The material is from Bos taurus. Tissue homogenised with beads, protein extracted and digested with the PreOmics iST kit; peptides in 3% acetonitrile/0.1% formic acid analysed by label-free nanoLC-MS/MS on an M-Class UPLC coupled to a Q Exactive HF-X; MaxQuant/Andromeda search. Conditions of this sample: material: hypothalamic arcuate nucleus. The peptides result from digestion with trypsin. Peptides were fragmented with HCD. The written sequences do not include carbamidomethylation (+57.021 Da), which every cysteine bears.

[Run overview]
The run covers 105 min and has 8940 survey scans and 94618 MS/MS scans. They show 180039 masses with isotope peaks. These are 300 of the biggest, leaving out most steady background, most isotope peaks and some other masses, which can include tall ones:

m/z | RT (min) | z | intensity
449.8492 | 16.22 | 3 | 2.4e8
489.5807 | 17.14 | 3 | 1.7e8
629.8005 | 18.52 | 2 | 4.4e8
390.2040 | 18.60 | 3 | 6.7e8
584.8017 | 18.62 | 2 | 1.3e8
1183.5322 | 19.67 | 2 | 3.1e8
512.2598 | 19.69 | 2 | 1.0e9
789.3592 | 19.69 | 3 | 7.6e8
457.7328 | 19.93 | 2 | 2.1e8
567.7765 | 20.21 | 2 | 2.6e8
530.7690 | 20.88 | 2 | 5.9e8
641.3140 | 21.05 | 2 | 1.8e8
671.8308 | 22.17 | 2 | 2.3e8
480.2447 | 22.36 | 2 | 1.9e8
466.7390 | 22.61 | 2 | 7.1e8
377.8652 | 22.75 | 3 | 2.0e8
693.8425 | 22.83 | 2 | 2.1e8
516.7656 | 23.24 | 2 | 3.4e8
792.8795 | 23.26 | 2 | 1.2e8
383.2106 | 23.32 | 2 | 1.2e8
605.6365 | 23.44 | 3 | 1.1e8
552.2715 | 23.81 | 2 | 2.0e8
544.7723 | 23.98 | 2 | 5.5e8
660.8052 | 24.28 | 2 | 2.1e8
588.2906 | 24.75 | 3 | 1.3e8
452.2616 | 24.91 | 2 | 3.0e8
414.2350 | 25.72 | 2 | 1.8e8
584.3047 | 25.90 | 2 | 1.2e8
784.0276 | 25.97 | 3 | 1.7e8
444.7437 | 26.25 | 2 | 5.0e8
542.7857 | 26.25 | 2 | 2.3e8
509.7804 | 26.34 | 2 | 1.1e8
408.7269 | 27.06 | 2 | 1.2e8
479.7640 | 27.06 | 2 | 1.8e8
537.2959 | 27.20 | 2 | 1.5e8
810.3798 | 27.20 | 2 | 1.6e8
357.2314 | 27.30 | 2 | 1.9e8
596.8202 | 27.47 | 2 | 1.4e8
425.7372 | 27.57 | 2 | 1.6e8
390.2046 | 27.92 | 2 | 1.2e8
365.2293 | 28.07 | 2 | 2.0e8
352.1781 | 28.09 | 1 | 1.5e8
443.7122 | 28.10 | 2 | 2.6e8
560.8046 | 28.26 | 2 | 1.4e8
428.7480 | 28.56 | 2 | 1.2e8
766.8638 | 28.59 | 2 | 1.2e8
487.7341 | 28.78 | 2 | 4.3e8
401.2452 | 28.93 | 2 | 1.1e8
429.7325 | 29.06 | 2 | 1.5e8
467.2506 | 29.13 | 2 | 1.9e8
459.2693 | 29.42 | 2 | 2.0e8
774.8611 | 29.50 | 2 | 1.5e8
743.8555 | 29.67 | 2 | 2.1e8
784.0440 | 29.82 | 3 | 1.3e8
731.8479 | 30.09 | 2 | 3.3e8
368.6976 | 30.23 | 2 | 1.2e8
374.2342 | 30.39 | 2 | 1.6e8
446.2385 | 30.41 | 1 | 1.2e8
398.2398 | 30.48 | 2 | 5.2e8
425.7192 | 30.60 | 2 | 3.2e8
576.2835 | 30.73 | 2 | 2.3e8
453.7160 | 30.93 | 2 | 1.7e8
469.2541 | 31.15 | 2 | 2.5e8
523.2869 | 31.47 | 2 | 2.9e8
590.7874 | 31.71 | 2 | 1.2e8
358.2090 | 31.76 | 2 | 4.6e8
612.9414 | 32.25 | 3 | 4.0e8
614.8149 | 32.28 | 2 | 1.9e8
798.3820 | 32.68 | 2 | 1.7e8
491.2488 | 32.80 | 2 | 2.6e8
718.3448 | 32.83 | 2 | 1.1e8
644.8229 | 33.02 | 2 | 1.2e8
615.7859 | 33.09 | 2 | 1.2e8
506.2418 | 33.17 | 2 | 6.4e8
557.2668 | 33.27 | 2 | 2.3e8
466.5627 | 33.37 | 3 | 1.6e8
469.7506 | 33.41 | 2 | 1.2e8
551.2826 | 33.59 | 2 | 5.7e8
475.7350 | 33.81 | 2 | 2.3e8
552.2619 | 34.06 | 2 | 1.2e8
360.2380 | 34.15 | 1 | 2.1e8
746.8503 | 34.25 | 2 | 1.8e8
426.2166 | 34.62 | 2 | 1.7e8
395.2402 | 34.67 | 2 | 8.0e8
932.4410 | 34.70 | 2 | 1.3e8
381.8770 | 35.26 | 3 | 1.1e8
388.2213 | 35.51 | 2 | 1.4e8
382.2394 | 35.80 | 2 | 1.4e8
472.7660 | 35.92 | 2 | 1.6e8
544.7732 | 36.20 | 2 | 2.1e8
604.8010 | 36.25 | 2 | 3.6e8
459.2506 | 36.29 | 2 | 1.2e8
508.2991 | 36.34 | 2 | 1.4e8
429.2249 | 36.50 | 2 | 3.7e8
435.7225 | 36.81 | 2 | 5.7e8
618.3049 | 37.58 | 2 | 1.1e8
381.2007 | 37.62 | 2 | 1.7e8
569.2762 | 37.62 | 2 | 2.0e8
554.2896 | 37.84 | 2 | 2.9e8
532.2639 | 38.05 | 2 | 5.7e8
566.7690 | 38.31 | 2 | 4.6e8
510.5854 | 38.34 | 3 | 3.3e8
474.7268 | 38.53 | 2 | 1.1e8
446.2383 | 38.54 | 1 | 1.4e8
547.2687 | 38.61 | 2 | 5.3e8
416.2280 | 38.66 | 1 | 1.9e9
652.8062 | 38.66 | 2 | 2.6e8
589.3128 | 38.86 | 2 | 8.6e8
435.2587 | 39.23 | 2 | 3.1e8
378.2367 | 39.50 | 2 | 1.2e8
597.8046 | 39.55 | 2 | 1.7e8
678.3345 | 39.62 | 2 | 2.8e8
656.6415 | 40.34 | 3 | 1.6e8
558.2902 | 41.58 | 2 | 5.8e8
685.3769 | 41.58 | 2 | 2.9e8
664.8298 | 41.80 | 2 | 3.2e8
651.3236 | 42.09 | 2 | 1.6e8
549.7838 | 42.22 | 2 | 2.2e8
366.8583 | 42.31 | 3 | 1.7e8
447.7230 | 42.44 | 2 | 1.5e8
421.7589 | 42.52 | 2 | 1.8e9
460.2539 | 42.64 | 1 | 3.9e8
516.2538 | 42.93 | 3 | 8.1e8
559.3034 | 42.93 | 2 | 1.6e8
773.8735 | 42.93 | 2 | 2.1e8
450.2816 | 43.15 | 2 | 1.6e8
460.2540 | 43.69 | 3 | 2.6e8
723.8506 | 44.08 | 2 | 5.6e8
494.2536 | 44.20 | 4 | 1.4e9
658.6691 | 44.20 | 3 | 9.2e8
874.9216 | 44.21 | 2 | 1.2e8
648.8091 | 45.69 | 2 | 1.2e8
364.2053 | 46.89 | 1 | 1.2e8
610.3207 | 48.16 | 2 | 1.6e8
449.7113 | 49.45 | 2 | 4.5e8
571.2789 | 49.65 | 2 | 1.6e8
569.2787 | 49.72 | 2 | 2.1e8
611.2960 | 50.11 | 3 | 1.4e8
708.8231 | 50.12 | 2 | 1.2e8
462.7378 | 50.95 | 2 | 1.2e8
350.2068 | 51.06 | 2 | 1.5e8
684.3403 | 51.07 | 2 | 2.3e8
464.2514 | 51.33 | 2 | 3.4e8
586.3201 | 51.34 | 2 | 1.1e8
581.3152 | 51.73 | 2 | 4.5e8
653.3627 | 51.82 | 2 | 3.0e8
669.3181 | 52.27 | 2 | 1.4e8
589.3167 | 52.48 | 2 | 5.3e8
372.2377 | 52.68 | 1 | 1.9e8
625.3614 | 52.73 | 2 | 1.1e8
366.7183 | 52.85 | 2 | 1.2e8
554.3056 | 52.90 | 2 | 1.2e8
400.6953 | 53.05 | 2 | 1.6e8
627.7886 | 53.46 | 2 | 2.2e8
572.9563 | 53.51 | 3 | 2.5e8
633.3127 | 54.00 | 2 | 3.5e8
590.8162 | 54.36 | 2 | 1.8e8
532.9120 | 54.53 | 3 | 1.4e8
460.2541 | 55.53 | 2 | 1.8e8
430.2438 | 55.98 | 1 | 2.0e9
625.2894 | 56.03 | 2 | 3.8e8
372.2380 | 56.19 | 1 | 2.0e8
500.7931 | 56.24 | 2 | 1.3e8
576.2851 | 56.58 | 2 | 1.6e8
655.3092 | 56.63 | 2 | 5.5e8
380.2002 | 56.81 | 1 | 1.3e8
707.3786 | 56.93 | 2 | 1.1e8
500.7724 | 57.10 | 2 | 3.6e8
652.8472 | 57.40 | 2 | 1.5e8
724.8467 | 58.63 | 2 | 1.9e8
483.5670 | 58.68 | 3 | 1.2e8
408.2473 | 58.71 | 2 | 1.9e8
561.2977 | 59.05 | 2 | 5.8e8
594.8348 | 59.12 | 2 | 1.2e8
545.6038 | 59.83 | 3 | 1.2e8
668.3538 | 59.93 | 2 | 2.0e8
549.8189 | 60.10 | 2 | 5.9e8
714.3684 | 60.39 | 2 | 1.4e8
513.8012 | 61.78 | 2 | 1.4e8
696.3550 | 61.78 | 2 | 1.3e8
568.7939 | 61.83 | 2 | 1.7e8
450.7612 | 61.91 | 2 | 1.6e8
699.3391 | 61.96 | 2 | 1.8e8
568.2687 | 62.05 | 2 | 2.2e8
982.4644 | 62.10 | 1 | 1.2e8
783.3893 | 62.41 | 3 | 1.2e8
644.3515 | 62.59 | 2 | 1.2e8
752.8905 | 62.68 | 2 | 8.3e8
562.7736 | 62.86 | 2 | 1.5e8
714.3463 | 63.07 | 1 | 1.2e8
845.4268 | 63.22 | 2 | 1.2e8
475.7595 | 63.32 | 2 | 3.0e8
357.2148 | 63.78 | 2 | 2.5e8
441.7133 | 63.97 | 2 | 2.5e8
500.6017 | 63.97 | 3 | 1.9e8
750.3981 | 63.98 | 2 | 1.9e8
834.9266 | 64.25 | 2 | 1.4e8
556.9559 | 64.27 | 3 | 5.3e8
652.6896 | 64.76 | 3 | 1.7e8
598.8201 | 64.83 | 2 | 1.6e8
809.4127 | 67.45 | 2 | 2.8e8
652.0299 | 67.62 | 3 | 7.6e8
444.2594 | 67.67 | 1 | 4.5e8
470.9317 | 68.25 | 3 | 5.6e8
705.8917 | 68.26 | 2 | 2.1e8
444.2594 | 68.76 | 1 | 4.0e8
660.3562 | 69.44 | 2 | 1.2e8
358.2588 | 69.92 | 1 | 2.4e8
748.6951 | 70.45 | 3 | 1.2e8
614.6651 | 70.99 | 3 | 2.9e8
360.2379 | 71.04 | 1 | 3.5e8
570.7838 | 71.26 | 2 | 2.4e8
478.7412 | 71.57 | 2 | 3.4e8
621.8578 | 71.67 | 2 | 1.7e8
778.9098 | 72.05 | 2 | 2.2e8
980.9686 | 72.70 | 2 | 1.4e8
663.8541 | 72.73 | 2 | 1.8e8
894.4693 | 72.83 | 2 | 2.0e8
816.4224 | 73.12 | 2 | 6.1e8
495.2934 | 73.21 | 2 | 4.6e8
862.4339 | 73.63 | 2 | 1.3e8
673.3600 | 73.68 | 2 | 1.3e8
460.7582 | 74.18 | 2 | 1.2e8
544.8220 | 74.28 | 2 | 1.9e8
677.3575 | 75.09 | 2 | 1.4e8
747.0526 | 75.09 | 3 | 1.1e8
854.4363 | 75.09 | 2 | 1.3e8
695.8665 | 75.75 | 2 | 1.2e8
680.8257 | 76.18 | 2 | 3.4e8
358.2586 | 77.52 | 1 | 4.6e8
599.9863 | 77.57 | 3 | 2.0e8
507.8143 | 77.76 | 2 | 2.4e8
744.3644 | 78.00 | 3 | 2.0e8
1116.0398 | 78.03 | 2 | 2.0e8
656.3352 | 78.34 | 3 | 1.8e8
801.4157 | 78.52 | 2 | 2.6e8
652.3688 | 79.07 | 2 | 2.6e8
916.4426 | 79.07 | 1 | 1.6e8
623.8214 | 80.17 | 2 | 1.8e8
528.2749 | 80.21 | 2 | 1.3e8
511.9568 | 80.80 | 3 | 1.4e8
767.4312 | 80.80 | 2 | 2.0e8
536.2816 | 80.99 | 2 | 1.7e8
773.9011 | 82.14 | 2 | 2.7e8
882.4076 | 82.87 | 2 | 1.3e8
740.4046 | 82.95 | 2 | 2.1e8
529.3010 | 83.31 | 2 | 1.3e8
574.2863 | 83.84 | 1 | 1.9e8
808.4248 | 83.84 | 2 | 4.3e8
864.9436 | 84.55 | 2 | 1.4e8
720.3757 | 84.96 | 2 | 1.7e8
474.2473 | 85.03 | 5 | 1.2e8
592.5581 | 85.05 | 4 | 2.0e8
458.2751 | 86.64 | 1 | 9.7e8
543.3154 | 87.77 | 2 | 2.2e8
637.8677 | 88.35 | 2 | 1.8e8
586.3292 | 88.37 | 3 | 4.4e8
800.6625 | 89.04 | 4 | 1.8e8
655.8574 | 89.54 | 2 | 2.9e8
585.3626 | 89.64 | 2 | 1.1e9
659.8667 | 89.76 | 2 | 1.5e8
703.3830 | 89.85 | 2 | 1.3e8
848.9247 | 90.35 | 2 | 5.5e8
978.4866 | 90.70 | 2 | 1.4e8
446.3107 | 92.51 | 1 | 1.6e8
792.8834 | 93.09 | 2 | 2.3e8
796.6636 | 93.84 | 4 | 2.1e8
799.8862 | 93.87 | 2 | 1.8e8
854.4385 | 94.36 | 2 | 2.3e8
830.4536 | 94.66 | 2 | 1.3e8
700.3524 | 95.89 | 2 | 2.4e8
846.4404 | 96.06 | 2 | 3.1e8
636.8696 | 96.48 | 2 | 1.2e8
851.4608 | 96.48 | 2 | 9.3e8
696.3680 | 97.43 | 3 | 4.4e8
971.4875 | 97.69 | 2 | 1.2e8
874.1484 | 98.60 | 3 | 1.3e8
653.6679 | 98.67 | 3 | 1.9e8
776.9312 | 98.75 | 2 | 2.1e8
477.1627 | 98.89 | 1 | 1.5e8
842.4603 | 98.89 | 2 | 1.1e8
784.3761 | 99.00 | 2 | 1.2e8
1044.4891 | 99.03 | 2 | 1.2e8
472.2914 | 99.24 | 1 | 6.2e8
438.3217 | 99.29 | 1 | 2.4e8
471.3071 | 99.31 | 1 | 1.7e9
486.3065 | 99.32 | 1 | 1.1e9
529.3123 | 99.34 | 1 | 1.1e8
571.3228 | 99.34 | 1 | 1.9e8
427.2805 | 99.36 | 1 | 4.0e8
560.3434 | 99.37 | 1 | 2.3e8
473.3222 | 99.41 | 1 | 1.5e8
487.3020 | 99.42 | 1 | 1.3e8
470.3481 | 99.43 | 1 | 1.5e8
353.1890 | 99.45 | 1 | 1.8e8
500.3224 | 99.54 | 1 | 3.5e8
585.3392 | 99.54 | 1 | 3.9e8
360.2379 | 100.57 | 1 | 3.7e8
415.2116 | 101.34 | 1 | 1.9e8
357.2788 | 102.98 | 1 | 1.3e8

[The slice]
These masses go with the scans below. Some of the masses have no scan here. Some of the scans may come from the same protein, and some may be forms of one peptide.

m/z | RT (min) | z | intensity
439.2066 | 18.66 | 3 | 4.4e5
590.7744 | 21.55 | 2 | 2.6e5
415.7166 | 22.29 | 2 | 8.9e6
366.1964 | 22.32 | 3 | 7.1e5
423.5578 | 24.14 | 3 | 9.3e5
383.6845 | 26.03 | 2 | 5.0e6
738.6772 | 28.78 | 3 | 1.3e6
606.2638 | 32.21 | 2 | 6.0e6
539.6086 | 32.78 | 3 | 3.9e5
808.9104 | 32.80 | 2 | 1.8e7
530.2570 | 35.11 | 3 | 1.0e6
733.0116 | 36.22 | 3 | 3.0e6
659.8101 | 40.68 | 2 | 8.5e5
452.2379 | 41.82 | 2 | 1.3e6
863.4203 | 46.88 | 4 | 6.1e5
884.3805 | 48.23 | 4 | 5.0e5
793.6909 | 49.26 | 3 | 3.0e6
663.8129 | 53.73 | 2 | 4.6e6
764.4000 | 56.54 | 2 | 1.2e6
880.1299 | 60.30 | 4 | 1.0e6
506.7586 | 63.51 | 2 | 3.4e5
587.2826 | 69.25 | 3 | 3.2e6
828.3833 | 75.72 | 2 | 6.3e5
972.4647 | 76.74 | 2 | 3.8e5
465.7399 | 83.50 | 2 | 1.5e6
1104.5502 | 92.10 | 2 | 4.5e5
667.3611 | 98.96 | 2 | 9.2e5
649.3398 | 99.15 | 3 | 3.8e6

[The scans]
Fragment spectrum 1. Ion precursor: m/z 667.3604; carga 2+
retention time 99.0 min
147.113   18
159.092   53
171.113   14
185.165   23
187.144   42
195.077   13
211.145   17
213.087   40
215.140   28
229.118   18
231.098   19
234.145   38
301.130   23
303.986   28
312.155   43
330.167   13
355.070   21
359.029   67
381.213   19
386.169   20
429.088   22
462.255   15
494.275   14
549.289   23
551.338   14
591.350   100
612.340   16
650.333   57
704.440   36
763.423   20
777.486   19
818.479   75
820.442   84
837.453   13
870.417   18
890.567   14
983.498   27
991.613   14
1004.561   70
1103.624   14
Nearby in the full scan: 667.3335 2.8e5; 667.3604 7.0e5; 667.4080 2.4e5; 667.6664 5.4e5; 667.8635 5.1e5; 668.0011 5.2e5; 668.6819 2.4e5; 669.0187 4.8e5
Sequence: ETVWNLPLFSK
Reliability: 99%
Peak identities: 591.350 = y5 | 818.479 = y7 | 1004.561 = y8 | 159.092 = W immonium | 312.155 = b3-H2O | 213.087 = b2-H2O | 234.145 = y2 | 704.440 = y6 | 301.130 = internal WN | 381.213 = y3 | 231.098 = b2 | 147.113 = y1 | 211.145 = internal LP | 1103.624 = y9 | 494.275 = y8-NH3²⁺ | 330.167 = b3

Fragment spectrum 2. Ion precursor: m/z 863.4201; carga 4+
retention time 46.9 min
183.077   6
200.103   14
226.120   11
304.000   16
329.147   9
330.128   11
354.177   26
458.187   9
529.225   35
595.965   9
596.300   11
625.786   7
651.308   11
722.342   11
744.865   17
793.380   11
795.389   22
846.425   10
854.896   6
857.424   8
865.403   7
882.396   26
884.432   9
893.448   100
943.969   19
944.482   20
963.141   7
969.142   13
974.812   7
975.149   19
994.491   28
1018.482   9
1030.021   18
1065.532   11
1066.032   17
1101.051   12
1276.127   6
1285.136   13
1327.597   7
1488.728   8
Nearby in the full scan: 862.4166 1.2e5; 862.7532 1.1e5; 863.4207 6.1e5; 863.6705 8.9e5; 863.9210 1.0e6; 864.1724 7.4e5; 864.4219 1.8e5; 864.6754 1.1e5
Sequence: AQEEAPQQPEAAAAATTPVTPVGHGHLEANSNEK
Reliability: 90%
Peak identities: 893.448 = y17²⁺ | 529.225 = b5 | 994.491 = y19²⁺ | 882.396 = b8 | 354.177 = internal PQQ | 795.389 = y15²⁺ | 943.969 = y18²⁺ | 975.149 = y29³⁺ 13C | 1030.021 = y20²⁺ | 744.865 = y14²⁺ | 1066.032 = y21²⁺ 13C | 200.103 = b2 | 1285.136 = y26²⁺ | 1101.051 = y22²⁺ | 330.128 = internal EEA | 596.300 = y17³⁺ 13C | 1065.532 = y21²⁺ | 226.120 = internal PQ | 651.308 = internal PQQPEA | 884.432 = y17-H2O²⁺ | 329.147 = b3 | 458.187 = b4 | 595.965 = y17³⁺ | 1488.728 = y14 | 974.812 = y29³⁺ | 183.077 = b2-NH3 | 1276.127 = y26-H2O²⁺

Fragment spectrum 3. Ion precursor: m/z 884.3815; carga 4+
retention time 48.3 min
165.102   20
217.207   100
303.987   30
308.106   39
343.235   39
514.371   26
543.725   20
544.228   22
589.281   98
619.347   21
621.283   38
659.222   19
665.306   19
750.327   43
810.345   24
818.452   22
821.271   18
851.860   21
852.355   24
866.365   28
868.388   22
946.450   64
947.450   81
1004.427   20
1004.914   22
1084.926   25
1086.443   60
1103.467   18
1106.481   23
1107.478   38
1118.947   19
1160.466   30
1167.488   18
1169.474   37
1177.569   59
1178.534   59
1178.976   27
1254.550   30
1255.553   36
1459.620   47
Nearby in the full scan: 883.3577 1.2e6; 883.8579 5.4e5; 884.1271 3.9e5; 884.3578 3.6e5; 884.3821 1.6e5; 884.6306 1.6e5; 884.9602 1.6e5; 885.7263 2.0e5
Sequence: RGPSQDDESGGLEDSPDHGACSTPDM[+15.9949]AQFEPVK picked at isotope +2
Reliability: 50%
Alternatives: RGPSQDDESGGLEDSPDHGACSTP[+15.9949]DMAQFEPVK picked at isotope +2 [10%]
Peak identities (first sequence): 589.281 = y10²⁺ | 947.450 = y8-H2O | 1086.443 = b11 | 1177.569 = y10 | 343.235 = y3 | 1169.474 = b23-H2O²⁺ | 818.452 = y7 | 544.228 = b11²⁺ 13C | 619.347 = y5 | 1004.427 = b20²⁺ | 543.725 = b11²⁺ | 1118.947 = b22-H2O²⁺ | 1167.488 = y21²⁺

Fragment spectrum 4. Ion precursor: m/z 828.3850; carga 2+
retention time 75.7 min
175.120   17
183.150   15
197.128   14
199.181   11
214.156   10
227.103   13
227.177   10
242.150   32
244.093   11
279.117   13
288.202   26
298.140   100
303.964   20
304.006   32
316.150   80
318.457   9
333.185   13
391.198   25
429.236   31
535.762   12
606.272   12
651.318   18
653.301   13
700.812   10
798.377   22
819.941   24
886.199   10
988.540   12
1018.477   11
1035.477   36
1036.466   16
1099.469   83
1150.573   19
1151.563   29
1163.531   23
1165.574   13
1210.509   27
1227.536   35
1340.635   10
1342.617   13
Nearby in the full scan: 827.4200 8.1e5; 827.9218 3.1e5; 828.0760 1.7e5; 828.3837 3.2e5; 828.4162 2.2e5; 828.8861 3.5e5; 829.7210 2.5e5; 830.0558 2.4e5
Sequence: DSLLQDGEFTM[+15.9949]DLR
Reliability: 99%
Peak identities: 298.140 = b3-H2O | 1099.469 = y9 | 316.150 = b3 | 1035.477 = y9-CH4SO | 1227.536 = y10 | 242.150 = internal LQ | 429.236 = b4 | 1210.509 = y10-NH3 | 288.202 = y2 | 1163.531 = y10-CH4SO | 798.377 = y6 | 651.318 = y5 | 175.120 = y1 | 244.093 = internal QD | 199.181 = internal LL-CO | 214.156 = internal LQ-CO | 1340.635 = y11 | 227.177 = internal LL

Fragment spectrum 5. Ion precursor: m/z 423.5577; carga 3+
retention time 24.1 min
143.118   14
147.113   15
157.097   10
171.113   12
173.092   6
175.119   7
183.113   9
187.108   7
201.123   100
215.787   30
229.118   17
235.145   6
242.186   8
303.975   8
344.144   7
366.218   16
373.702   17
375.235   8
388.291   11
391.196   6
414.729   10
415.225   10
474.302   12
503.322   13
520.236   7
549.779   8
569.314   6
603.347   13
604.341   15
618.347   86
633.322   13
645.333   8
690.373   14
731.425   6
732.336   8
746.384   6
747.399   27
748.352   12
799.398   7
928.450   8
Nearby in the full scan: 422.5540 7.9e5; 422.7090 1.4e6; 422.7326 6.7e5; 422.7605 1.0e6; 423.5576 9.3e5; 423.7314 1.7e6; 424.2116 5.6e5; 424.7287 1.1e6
Sequence: VAAVETEHGSIR
Reliability: 90%
Peak identities: 143.118 = a2 | 171.113 = b2 | 415.225 = y4-NH3 | 549.779 = y10²⁺ | 375.235 = y3 | 928.450 = y8 | 799.398 = y7 | 175.119 = y1 | 391.196 = y7-H2O²⁺ | 569.314 = y5

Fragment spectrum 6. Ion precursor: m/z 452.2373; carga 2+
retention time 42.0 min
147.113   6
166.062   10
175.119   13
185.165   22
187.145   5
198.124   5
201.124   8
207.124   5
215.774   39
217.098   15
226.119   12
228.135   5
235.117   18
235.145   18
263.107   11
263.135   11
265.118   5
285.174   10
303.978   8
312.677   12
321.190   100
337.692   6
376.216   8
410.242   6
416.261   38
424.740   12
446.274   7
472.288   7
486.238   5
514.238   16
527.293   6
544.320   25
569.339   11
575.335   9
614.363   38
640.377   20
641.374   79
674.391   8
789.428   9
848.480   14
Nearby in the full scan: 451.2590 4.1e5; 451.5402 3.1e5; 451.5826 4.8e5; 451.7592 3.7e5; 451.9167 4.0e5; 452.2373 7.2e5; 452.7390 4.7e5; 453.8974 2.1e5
Sequence: FDPQGALR
Reliability: 99%
Peak identities: 321.190 = y6²⁺ | 641.374 = y6 | 416.261 = y4 | 544.320 = y5 | 175.119 = y1 | 312.677 = y6-NH3²⁺ | 226.119 = internal PQ | 527.293 = y5-NH3 | 198.124 = internal PQ-CO

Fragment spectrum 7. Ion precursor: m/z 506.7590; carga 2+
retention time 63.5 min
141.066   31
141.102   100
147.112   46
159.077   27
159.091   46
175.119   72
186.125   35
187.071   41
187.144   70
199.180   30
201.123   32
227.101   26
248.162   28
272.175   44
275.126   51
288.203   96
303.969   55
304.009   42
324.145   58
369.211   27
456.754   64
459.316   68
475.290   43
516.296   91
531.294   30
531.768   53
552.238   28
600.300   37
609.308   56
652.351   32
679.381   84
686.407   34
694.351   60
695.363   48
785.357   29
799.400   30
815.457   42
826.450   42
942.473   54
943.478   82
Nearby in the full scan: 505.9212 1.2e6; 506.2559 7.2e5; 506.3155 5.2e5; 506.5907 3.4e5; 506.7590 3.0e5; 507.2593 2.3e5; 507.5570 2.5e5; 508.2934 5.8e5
Sequence: ADFGFTINK
Reliability: 90%
Peak identities: 679.381 = y6 | 147.112 = y1 | 475.290 = y4 | 826.450 = y7 | 187.071 = b2 | 159.077 = a2

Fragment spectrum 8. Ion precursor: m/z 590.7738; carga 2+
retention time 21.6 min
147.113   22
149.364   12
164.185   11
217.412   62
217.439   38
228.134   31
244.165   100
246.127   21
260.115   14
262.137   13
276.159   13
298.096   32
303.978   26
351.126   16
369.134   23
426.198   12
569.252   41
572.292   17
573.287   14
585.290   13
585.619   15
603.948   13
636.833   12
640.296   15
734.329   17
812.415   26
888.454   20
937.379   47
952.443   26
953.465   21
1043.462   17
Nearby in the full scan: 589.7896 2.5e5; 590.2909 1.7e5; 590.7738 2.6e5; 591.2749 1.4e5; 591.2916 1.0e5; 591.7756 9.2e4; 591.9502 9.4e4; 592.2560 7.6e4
Sequence: HCAPGGLEDPK
Reliability: 99%
Peak identities: 244.165 = y2 | 937.379 = b9 | 569.252 = internal PGGLED | 298.096 = b2 | 228.134 = internal GGL | 812.415 = y8 | 369.134 = b3 | 147.113 = y1 | 351.126 = b3-H2O

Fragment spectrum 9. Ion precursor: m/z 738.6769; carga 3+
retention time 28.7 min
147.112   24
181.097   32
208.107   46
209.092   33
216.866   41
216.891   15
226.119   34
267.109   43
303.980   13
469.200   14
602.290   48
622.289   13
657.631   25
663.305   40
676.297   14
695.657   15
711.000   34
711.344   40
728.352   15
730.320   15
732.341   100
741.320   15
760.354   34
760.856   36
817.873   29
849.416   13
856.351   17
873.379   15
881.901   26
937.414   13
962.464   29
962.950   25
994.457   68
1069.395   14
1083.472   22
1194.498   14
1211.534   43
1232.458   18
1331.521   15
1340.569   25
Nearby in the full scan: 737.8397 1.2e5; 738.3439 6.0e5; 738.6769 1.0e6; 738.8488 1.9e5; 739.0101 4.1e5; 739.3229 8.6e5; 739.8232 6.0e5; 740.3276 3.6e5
Sequence: QPPQQDARPAEQSLDM[+15.9949]EEK picked at isotope +1
Reliability: 80%
Peak identities: 732.341 = precursor-H2O³⁺ | 994.457 = y17²⁺ | 208.107 = b2-H2O | 663.305 = y17³⁺ | 760.856 = y13²⁺ 13C | 760.354 = y13²⁺ | 226.119 = b2 | 209.092 = b2-NH3 | 817.873 = y14²⁺ | 881.901 = y15²⁺ | 147.112 = y1 | 873.379 = y15-NH3²⁺ | 695.657 = y18³⁺ | 937.414 = y16-NH3²⁺

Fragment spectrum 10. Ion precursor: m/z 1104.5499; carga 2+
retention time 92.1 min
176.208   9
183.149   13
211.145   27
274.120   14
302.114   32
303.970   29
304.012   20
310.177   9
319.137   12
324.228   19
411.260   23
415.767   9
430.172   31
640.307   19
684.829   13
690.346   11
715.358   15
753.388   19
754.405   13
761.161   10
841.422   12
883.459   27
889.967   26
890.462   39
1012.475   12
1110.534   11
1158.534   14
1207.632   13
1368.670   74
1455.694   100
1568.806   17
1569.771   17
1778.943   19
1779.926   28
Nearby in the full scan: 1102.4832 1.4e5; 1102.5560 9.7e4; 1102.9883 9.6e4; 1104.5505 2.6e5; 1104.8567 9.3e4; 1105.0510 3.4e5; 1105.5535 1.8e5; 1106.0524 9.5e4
Sequence: DWQPLISPASTEPAYIEYK
Reliability: 99%
Peak identities: 1455.694 = y13 | 1368.670 = y12 | 890.462 = y16²⁺ 13C | 302.114 = b2 | 430.172 = b3 | 883.459 = y7 | 211.145 = internal PL | 889.967 = y16²⁺ | 411.260 = internal PLIS | 324.228 = internal PLI | 753.388 = b6 | 640.307 = b5 | 1778.943 = y16 | 1568.806 = y14 | 715.358 = y5 | 274.120 = a2 | 183.149 = internal PL-CO | 684.829 = y12²⁺ | 841.422 = y15²⁺ | 310.177 = y2

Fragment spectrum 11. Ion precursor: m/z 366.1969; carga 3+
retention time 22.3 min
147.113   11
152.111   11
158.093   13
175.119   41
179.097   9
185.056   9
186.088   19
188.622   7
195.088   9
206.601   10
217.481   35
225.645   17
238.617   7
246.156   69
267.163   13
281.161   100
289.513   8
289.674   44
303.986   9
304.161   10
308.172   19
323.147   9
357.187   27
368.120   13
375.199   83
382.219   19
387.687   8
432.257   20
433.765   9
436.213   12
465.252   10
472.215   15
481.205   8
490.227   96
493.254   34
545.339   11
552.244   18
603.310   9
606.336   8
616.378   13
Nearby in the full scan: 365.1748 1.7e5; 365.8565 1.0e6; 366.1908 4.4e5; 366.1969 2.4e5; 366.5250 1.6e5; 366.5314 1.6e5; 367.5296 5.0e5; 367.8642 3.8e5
Sequence: DN[+0.9840]HLAIERK
Reliability: 90%
Peak identities: 432.257 = y3 | 552.244 = b5 | 616.378 = y5 | 368.120 = b3 | 147.113 = y1 | 152.111 = y2²⁺ | 545.339 = y4 | 433.765 = y7²⁺ | 289.513 = y7³⁺ | 481.205 = b4

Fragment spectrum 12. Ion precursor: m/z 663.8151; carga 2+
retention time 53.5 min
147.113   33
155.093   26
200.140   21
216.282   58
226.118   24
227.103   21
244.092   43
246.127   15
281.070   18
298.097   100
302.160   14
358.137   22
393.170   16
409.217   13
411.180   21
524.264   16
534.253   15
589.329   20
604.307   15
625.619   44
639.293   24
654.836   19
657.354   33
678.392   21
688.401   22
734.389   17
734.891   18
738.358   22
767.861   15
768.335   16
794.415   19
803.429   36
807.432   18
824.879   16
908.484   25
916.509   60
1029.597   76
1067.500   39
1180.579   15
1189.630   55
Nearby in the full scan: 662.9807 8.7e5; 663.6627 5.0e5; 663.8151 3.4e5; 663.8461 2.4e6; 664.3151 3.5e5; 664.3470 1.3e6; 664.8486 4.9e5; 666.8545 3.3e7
Sequence: SDSETEGLVFSR
Reliability: 90%
Peak identities: 908.484 = y8 | 678.392 = y6 | 807.432 = y7 | 409.217 = y3
Another precursor seems to contribute: HCILDVSGNAIK (2+, m/z 663.85): 147.113 = y1 | 298.097 = b2 | 411.180 = b3 | 524.264 = b4 | 589.329 = y6 | 639.293 = b5 | 688.401 = y7 | 738.358 = b6 | 803.429 = y8 | 916.509 = y9 | 1029.597 = y10 | 1067.500 = b10 | 1180.579 = b11 | 1189.630 = y11

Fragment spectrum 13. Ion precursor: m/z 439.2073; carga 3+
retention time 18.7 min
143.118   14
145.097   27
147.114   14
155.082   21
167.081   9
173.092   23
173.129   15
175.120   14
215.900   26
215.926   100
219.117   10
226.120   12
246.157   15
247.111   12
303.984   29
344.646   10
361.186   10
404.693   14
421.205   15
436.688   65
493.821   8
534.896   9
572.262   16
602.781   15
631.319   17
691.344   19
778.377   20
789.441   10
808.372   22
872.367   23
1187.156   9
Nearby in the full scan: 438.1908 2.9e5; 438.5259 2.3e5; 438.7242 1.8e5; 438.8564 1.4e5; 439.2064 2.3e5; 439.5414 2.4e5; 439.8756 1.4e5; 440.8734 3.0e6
Sequence: ATASLPSHNM[+15.9949]DR
Reliability: 90%
Peak identities: 436.688 = y7²⁺ | 145.097 = a2 | 872.367 = y7 | 173.092 = b2 | 808.372 = y7-CH4SO | 155.082 = b2-H2O | 572.262 = y10²⁺ | 175.120 = y1 | 226.120 = b3-H2O | 344.646 = y5²⁺

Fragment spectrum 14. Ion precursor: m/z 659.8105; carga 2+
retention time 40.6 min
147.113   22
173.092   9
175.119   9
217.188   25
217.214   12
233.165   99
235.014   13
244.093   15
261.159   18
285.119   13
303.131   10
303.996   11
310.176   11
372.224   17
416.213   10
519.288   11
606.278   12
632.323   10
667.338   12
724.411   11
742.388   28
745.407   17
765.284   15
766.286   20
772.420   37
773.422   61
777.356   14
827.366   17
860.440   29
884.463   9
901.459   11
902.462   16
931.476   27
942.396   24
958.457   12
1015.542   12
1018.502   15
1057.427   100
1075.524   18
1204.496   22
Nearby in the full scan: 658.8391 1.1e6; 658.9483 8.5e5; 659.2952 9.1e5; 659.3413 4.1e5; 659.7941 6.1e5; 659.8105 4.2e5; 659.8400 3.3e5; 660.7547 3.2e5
Sequence: GDAGSADIQDLEK
Reliability: 99%
Peak identities: 860.440 = y7 | 931.476 = y8 | 147.113 = y1 | 1075.524 = y10 | 745.407 = y6 | 244.093 = b3 | 1018.502 = y9 | 632.323 = y5

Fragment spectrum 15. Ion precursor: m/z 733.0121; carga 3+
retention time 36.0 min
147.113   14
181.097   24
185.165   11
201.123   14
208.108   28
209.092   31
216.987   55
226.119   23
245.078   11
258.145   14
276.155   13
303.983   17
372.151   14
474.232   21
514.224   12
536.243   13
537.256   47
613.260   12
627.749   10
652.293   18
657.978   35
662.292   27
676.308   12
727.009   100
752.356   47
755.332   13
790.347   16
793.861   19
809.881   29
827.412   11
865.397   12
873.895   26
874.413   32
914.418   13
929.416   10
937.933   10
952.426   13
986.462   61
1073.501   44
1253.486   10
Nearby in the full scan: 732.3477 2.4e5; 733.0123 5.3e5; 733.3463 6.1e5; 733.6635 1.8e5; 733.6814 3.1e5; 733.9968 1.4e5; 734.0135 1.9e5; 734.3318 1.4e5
Sequence: QPPQQDARPAEQSLDMEEK
Reliability: 90%
Peak identities: 727.009 = precursor-H2O³⁺ | 986.462 = y17²⁺ | 752.356 = y13²⁺ | 657.978 = y17³⁺ | 209.092 = b2-NH3 | 809.881 = y14²⁺ | 208.108 = b2-H2O | 873.895 = y15²⁺ | 226.119 = b2 | 147.113 = y1 | 258.145 = y2-H2O | 372.151 = internal QQD | 201.123 = internal SL | 276.155 = y2 | 952.426 = b17-H2O²⁺ | 536.243 = y4 | 676.308 = b6-H2O | 865.397 = y15-NH3²⁺ | 937.933 = y16²⁺ | 929.416 = y16-NH3²⁺

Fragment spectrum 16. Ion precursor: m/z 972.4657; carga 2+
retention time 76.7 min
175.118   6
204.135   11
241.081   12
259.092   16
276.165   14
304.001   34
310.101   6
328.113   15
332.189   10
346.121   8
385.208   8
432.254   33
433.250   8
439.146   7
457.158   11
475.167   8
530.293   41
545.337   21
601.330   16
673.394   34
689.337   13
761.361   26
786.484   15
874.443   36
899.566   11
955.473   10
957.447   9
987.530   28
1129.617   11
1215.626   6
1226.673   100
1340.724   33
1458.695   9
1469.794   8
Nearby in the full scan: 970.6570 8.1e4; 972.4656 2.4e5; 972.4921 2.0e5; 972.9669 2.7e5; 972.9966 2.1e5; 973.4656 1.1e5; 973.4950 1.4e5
Sequence: ESEEENPDDLIQLGVTR
Reliability: 98%
Peak identities: 1226.673 = y11 | 673.394 = y6 | 432.254 = y4 | 1340.724 = y12 | 545.337 = y5 | 259.092 = internal EE | 328.113 = b3-H2O | 786.484 = y7 | 276.165 = y2 | 241.081 = internal EE-H2O | 899.566 = y8 | 457.158 = b4-H2O | 1129.617 = y10 | 346.121 = b3 | 475.167 = b4 | 175.118 = y1

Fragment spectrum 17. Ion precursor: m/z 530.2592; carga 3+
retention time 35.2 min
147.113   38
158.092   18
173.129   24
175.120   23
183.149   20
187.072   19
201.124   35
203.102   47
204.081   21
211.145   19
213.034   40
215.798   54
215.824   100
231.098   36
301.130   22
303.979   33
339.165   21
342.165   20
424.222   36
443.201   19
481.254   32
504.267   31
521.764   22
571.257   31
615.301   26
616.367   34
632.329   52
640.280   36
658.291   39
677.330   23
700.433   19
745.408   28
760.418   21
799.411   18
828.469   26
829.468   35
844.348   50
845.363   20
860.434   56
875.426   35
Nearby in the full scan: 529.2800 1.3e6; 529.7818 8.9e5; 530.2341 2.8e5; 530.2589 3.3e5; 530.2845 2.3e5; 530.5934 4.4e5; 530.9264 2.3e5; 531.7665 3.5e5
Against scan 14, the neutral mass is about 270.15 Da heavier. The peaks in common include that scan's y1, y5, y6 and y7.
Sequence: GGRGDAGSADIQDLEK
Reliability: 99%
Peak identities: 860.434 = y7 | 632.329 = y5 | 844.348 = b10 | 658.291 = b8 | 147.113 = y1 | 640.280 = b8-H2O | 571.257 = b7 | 504.267 = y4 | 745.408 = y6 | 615.301 = y5-NH3 | 443.201 = b5

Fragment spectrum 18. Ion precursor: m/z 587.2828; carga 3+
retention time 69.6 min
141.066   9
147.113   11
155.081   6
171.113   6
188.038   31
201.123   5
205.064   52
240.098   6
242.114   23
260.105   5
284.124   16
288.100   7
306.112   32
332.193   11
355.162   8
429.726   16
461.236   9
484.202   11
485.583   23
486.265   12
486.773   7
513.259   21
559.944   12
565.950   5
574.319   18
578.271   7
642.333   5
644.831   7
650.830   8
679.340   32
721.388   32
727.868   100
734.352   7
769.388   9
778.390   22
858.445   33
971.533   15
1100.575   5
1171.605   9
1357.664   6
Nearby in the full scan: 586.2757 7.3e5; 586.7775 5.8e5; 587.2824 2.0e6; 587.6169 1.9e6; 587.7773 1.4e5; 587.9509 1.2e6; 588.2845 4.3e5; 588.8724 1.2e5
Sequence: GM[+15.9949]TPGEAEIHFLENAK
Reliability: 99%
Peak identities: 727.868 = y13²⁺ | 205.064 = b2 | 858.445 = y7 | 306.112 = b3 | 721.388 = y6 | 679.340 = y12²⁺ | 485.583 = y13³⁺ | 242.114 = b3-CH4SO | 778.390 = y14²⁺ | 574.319 = y5 | 429.726 = y7²⁺ | 284.124 = internal PGE | 971.533 = y8 | 486.265 = y8²⁺ | 484.202 = internal PGEAE | 147.113 = y1 | 332.193 = y3 | 141.066 = b2-CH4SO | 461.236 = y4 | 769.388 = y14-H2O²⁺ | 1171.605 = y10 | 650.830 = y11²⁺ | 355.162 = internal PGEA | 288.100 = b3-H2O | 1357.664 = y12 | 155.081 = internal PG | 565.950 = precursor-CH4SO³⁺ | 1100.575 = y9 | 201.123 = y2-NH3

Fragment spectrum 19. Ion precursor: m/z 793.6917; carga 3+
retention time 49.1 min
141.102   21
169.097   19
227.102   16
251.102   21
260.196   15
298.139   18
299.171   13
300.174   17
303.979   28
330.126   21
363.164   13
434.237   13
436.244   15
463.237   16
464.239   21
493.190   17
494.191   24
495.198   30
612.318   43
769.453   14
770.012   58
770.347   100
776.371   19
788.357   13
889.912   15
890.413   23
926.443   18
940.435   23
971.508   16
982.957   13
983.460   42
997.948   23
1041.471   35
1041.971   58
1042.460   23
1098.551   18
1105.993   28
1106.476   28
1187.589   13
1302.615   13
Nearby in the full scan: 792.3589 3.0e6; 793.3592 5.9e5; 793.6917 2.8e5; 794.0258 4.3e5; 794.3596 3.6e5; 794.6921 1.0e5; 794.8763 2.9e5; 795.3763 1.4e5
Sequence: APESDTGDEEQDQERDAVFLK
Reliability: 90%
Peak identities: 770.347 = y20³⁺ 13C | 770.012 = y20³⁺ | 1041.971 = y18²⁺ 13C | 1041.471 = y18²⁺ | 1105.993 = y19²⁺ | 890.413 = y15²⁺ 13C | 997.948 = y17²⁺ | 940.435 = y16²⁺ | 141.102 = a2 | 169.097 = b2 | 298.139 = b3 | 889.912 = y15²⁺ | 260.196 = y2

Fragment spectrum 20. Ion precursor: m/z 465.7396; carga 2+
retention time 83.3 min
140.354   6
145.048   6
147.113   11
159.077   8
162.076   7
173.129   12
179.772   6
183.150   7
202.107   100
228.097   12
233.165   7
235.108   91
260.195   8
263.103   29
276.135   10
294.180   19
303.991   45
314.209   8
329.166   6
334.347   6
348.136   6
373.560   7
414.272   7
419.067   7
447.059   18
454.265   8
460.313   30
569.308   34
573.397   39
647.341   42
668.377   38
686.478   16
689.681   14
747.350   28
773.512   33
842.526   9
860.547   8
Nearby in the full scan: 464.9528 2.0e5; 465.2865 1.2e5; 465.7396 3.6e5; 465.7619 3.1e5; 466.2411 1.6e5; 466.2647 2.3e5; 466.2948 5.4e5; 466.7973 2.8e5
Sequence: DFVFQFK
Reliability: 98%
Peak identities: 235.108 = a2 | 668.377 = y5 | 569.308 = y4 | 263.103 = b2 | 294.180 = y2 | 147.113 = y1
Another precursor seems to contribute: ASSLISLLK (2+, m/z 466.29): 159.077 = b2 | 260.195 = y2 | 460.313 = y4 | 573.397 = y5 | 686.478 = y6 | 773.512 = y7 | 860.547 = y8

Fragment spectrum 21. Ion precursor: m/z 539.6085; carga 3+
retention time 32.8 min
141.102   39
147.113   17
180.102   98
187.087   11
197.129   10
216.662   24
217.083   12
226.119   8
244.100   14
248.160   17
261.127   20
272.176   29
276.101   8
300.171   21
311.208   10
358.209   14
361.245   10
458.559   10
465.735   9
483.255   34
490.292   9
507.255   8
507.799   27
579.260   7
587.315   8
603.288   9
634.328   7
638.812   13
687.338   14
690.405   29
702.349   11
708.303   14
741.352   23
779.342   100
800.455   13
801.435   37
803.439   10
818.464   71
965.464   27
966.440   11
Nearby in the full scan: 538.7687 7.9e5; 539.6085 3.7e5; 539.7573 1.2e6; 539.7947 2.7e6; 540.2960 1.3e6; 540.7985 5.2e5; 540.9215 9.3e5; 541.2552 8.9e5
Sequence: VATVDTTQVDGTAPGGK
Reliability: 90%
Peak identities: 147.113 = y1 | 358.209 = y4 | 702.349 = y8 | 507.255 = y11-NH3²⁺ | 587.315 = b6

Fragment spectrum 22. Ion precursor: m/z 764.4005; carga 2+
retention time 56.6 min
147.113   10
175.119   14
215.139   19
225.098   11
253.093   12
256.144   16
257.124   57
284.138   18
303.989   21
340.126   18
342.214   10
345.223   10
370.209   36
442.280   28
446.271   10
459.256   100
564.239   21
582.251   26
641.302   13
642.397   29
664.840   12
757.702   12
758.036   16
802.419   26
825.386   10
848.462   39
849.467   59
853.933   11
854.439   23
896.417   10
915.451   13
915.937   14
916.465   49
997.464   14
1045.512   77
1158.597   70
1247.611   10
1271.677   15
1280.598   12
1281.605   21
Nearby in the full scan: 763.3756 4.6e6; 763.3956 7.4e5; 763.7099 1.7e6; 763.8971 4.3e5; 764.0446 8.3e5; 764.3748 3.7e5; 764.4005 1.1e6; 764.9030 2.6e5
Sequence: GAQIIENCPVTGIR
Reliability: 99%
Peak identities: 1045.512 = y9 | 1158.597 = y10 | 257.124 = b3 | 916.465 = y8 | 370.209 = b4 | 642.397 = y6 | 802.419 = y7 | 1271.677 = y11 | 175.119 = y1 | 345.223 = y3 | 446.271 = y4 | 342.214 = a4

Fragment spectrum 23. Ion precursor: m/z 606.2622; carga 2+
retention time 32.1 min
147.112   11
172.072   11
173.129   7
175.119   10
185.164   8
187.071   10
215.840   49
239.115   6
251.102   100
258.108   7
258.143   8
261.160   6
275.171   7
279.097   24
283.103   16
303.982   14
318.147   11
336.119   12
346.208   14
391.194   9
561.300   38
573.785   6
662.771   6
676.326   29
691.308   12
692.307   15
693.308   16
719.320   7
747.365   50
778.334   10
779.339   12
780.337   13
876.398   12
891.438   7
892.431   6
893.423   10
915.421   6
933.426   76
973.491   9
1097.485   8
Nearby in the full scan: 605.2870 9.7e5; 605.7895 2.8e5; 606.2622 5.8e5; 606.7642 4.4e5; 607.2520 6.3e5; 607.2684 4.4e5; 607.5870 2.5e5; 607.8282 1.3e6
Sequence: DYGEADGLSER
Reliability: 99%
Peak identities: 251.102 = a2 | 933.426 = y9 | 747.365 = y7 | 561.300 = y5 | 676.326 = y6 | 279.097 = b2 | 876.398 = y8 | 336.119 = b3 | 175.119 = y1 | 187.071 = internal GE | 391.194 = y3 | 258.143 = internal GLS | 258.108 = internal GEA | 915.421 = y9-H2O

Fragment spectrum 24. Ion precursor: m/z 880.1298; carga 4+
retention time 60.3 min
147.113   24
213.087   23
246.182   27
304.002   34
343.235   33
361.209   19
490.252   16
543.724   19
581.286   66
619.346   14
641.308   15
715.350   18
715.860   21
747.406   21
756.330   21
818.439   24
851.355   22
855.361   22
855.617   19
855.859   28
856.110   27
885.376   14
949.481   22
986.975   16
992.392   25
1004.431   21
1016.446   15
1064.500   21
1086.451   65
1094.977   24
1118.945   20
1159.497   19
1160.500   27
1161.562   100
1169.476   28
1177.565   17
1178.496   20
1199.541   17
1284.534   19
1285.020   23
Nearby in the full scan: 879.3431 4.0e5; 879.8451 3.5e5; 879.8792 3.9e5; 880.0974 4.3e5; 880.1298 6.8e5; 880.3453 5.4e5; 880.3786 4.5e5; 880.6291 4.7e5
Sequence: RGPSQDDESGGLEDSPDHGACSTPDMAQFEPVK picked at isotope +1
Reliability: 99%
Peak identities: 1161.562 = y10 | 581.286 = y10²⁺ | 1086.451 = b11 | 343.235 = y3 | 1169.476 = b23-H2O²⁺ | 246.182 = y2 | 147.113 = y1 | 1094.977 = y20²⁺ | 818.439 = y7 | 213.087 = internal PD | 949.481 = y8 | 756.330 = b7 | 1004.431 = b20²⁺ | 1064.500 = y9 | 747.406 = y6 | 1118.945 = b22-H2O²⁺ | 543.724 = b11²⁺ | 1159.497 = y21²⁺ | 1284.534 = b25²⁺ | 1199.541 = b12 | 641.308 = b6 | 885.376 = b8 | 619.346 = y5

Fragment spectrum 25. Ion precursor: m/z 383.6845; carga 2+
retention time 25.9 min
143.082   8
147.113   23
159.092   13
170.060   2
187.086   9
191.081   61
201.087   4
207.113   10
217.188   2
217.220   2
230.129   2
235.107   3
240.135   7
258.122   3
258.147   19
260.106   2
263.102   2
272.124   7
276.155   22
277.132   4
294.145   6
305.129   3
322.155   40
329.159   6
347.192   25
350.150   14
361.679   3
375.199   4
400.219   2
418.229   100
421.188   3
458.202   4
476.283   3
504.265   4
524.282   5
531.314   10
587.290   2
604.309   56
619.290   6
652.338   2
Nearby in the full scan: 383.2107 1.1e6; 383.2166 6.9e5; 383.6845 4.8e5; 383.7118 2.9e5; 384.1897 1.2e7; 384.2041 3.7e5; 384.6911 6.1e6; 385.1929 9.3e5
Sequence: FDVEIGS
Reliability: 65%
Peak identities: 276.155 = y3 | 258.147 = y3-H2O | 619.290 = y6 | 504.265 = y5 | 235.107 = a2 | 263.102 = b2

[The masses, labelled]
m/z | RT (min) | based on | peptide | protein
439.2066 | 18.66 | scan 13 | ATASLPSHNM[+15.9949]DR | UBAC1
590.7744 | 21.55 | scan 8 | HCAPGGLEDPK | UBAC1
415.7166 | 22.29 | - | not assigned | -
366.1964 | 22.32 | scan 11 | DN[+0.9840]HLAIERK | EPB41L1
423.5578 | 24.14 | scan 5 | VAAVETEHGSIR | SARDH
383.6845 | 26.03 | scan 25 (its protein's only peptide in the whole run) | FDVEIGS (uncertain) | SPPL2A, if the peptide is right (rests on one peptide)
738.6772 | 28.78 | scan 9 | QPPQQDARPAEQSLDM[+15.9949]EEK picked at isotope +1 (uncertain) | EPB41L1, if the peptide is right
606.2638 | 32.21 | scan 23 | DYGEADGLSER | EPB41L1
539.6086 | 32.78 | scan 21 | VATVDTTQVDGTAPGGK | EPB41L1
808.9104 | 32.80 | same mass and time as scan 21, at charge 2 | VATVDTTQVDGTAPGGK | EPB41L1
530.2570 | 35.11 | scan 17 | GGRGDAGSADIQDLEK | Signal recognition particle receptor subunit beta (A0AAA9TYX6)
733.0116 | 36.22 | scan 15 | QPPQQDARPAEQSLDMEEK | EPB41L1
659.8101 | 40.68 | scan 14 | GDAGSADIQDLEK | Signal recognition particle receptor subunit beta (A0AAA9TYX6)
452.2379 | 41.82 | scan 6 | FDPQGALR | BOLA-DQA1
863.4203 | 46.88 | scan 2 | AQEEAPQQPEAAAAATTPVTPVGHGHLEANSNEK | EPB41L1
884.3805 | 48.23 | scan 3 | RGPSQDDESGGLEDSPDHGACSTPDM[+15.9949]AQFEPVK picked at isotope +2 (uncertain) | EPB41L1, if the peptide is right
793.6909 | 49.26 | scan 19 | APESDTGDEEQDQERDAVFLK | EPB41L1
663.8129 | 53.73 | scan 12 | SDSETEGLVFSR | EPB41L1
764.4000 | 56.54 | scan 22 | GAQIIENCPVTGIR | SARDH
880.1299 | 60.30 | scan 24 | RGPSQDDESGGLEDSPDHGACSTPDMAQFEPVK picked at isotope +1 | EPB41L1
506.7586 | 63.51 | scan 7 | ADFGFTINK | SARDH
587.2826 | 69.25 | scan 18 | GM[+15.9949]TPGEAEIHFLENAK | EPB41L1
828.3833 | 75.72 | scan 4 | DSLLQDGEFTM[+15.9949]DLR | PFN1
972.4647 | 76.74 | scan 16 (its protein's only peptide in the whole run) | ESEEENPDDLIQLGVTR | CALCRL (rests on one peptide)
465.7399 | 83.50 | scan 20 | DFVFQFK | a variant or close relative of BoLA-DQB
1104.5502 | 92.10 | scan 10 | DWQPLISPASTEPAYIEYK | DIP2B
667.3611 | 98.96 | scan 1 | ETVWNLPLFSK | BOLA-DQA1
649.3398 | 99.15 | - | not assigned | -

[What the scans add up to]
- Scans 1 and 6: 2 peptides of BOLA-DQA1 protein (BOLA-DQA1, A6H6Y1). These scans cover residues 66-76 and 80-87 of its 255 residues.
- Scans 2, 11, 12, 15, 18, 19, 21, 23 and 24: 9 peptides of Erythrocyte membrane protein band 4.1 like 1 (EPB41L1, A0A3Q1MGI4). These scans cover residues 14-77, 263-278, 599-628, 672-683, 688-720 and 745-761 of its 904 residues. Scans 3 and 9 may belong here too.
- Scans 5, 7 and 22: 3 peptides of Sarcosine dehydrogenase (SARDH, E1BB28). These scans cover residues 229-242, 253-264 and 856-864 of its 919 residues.
- Scans 8 and 13: 2 peptides of UBA domain containing 1 (UBAC1, A0AAA9S2J4). These scans cover residues 46-56 and 127-138 of its 458 residues.
- Scans 14 and 17: 2 peptides of Signal recognition particle receptor subunit beta (A0AAA9TYX6). These scans cover residues 317-332 of its 338 residues.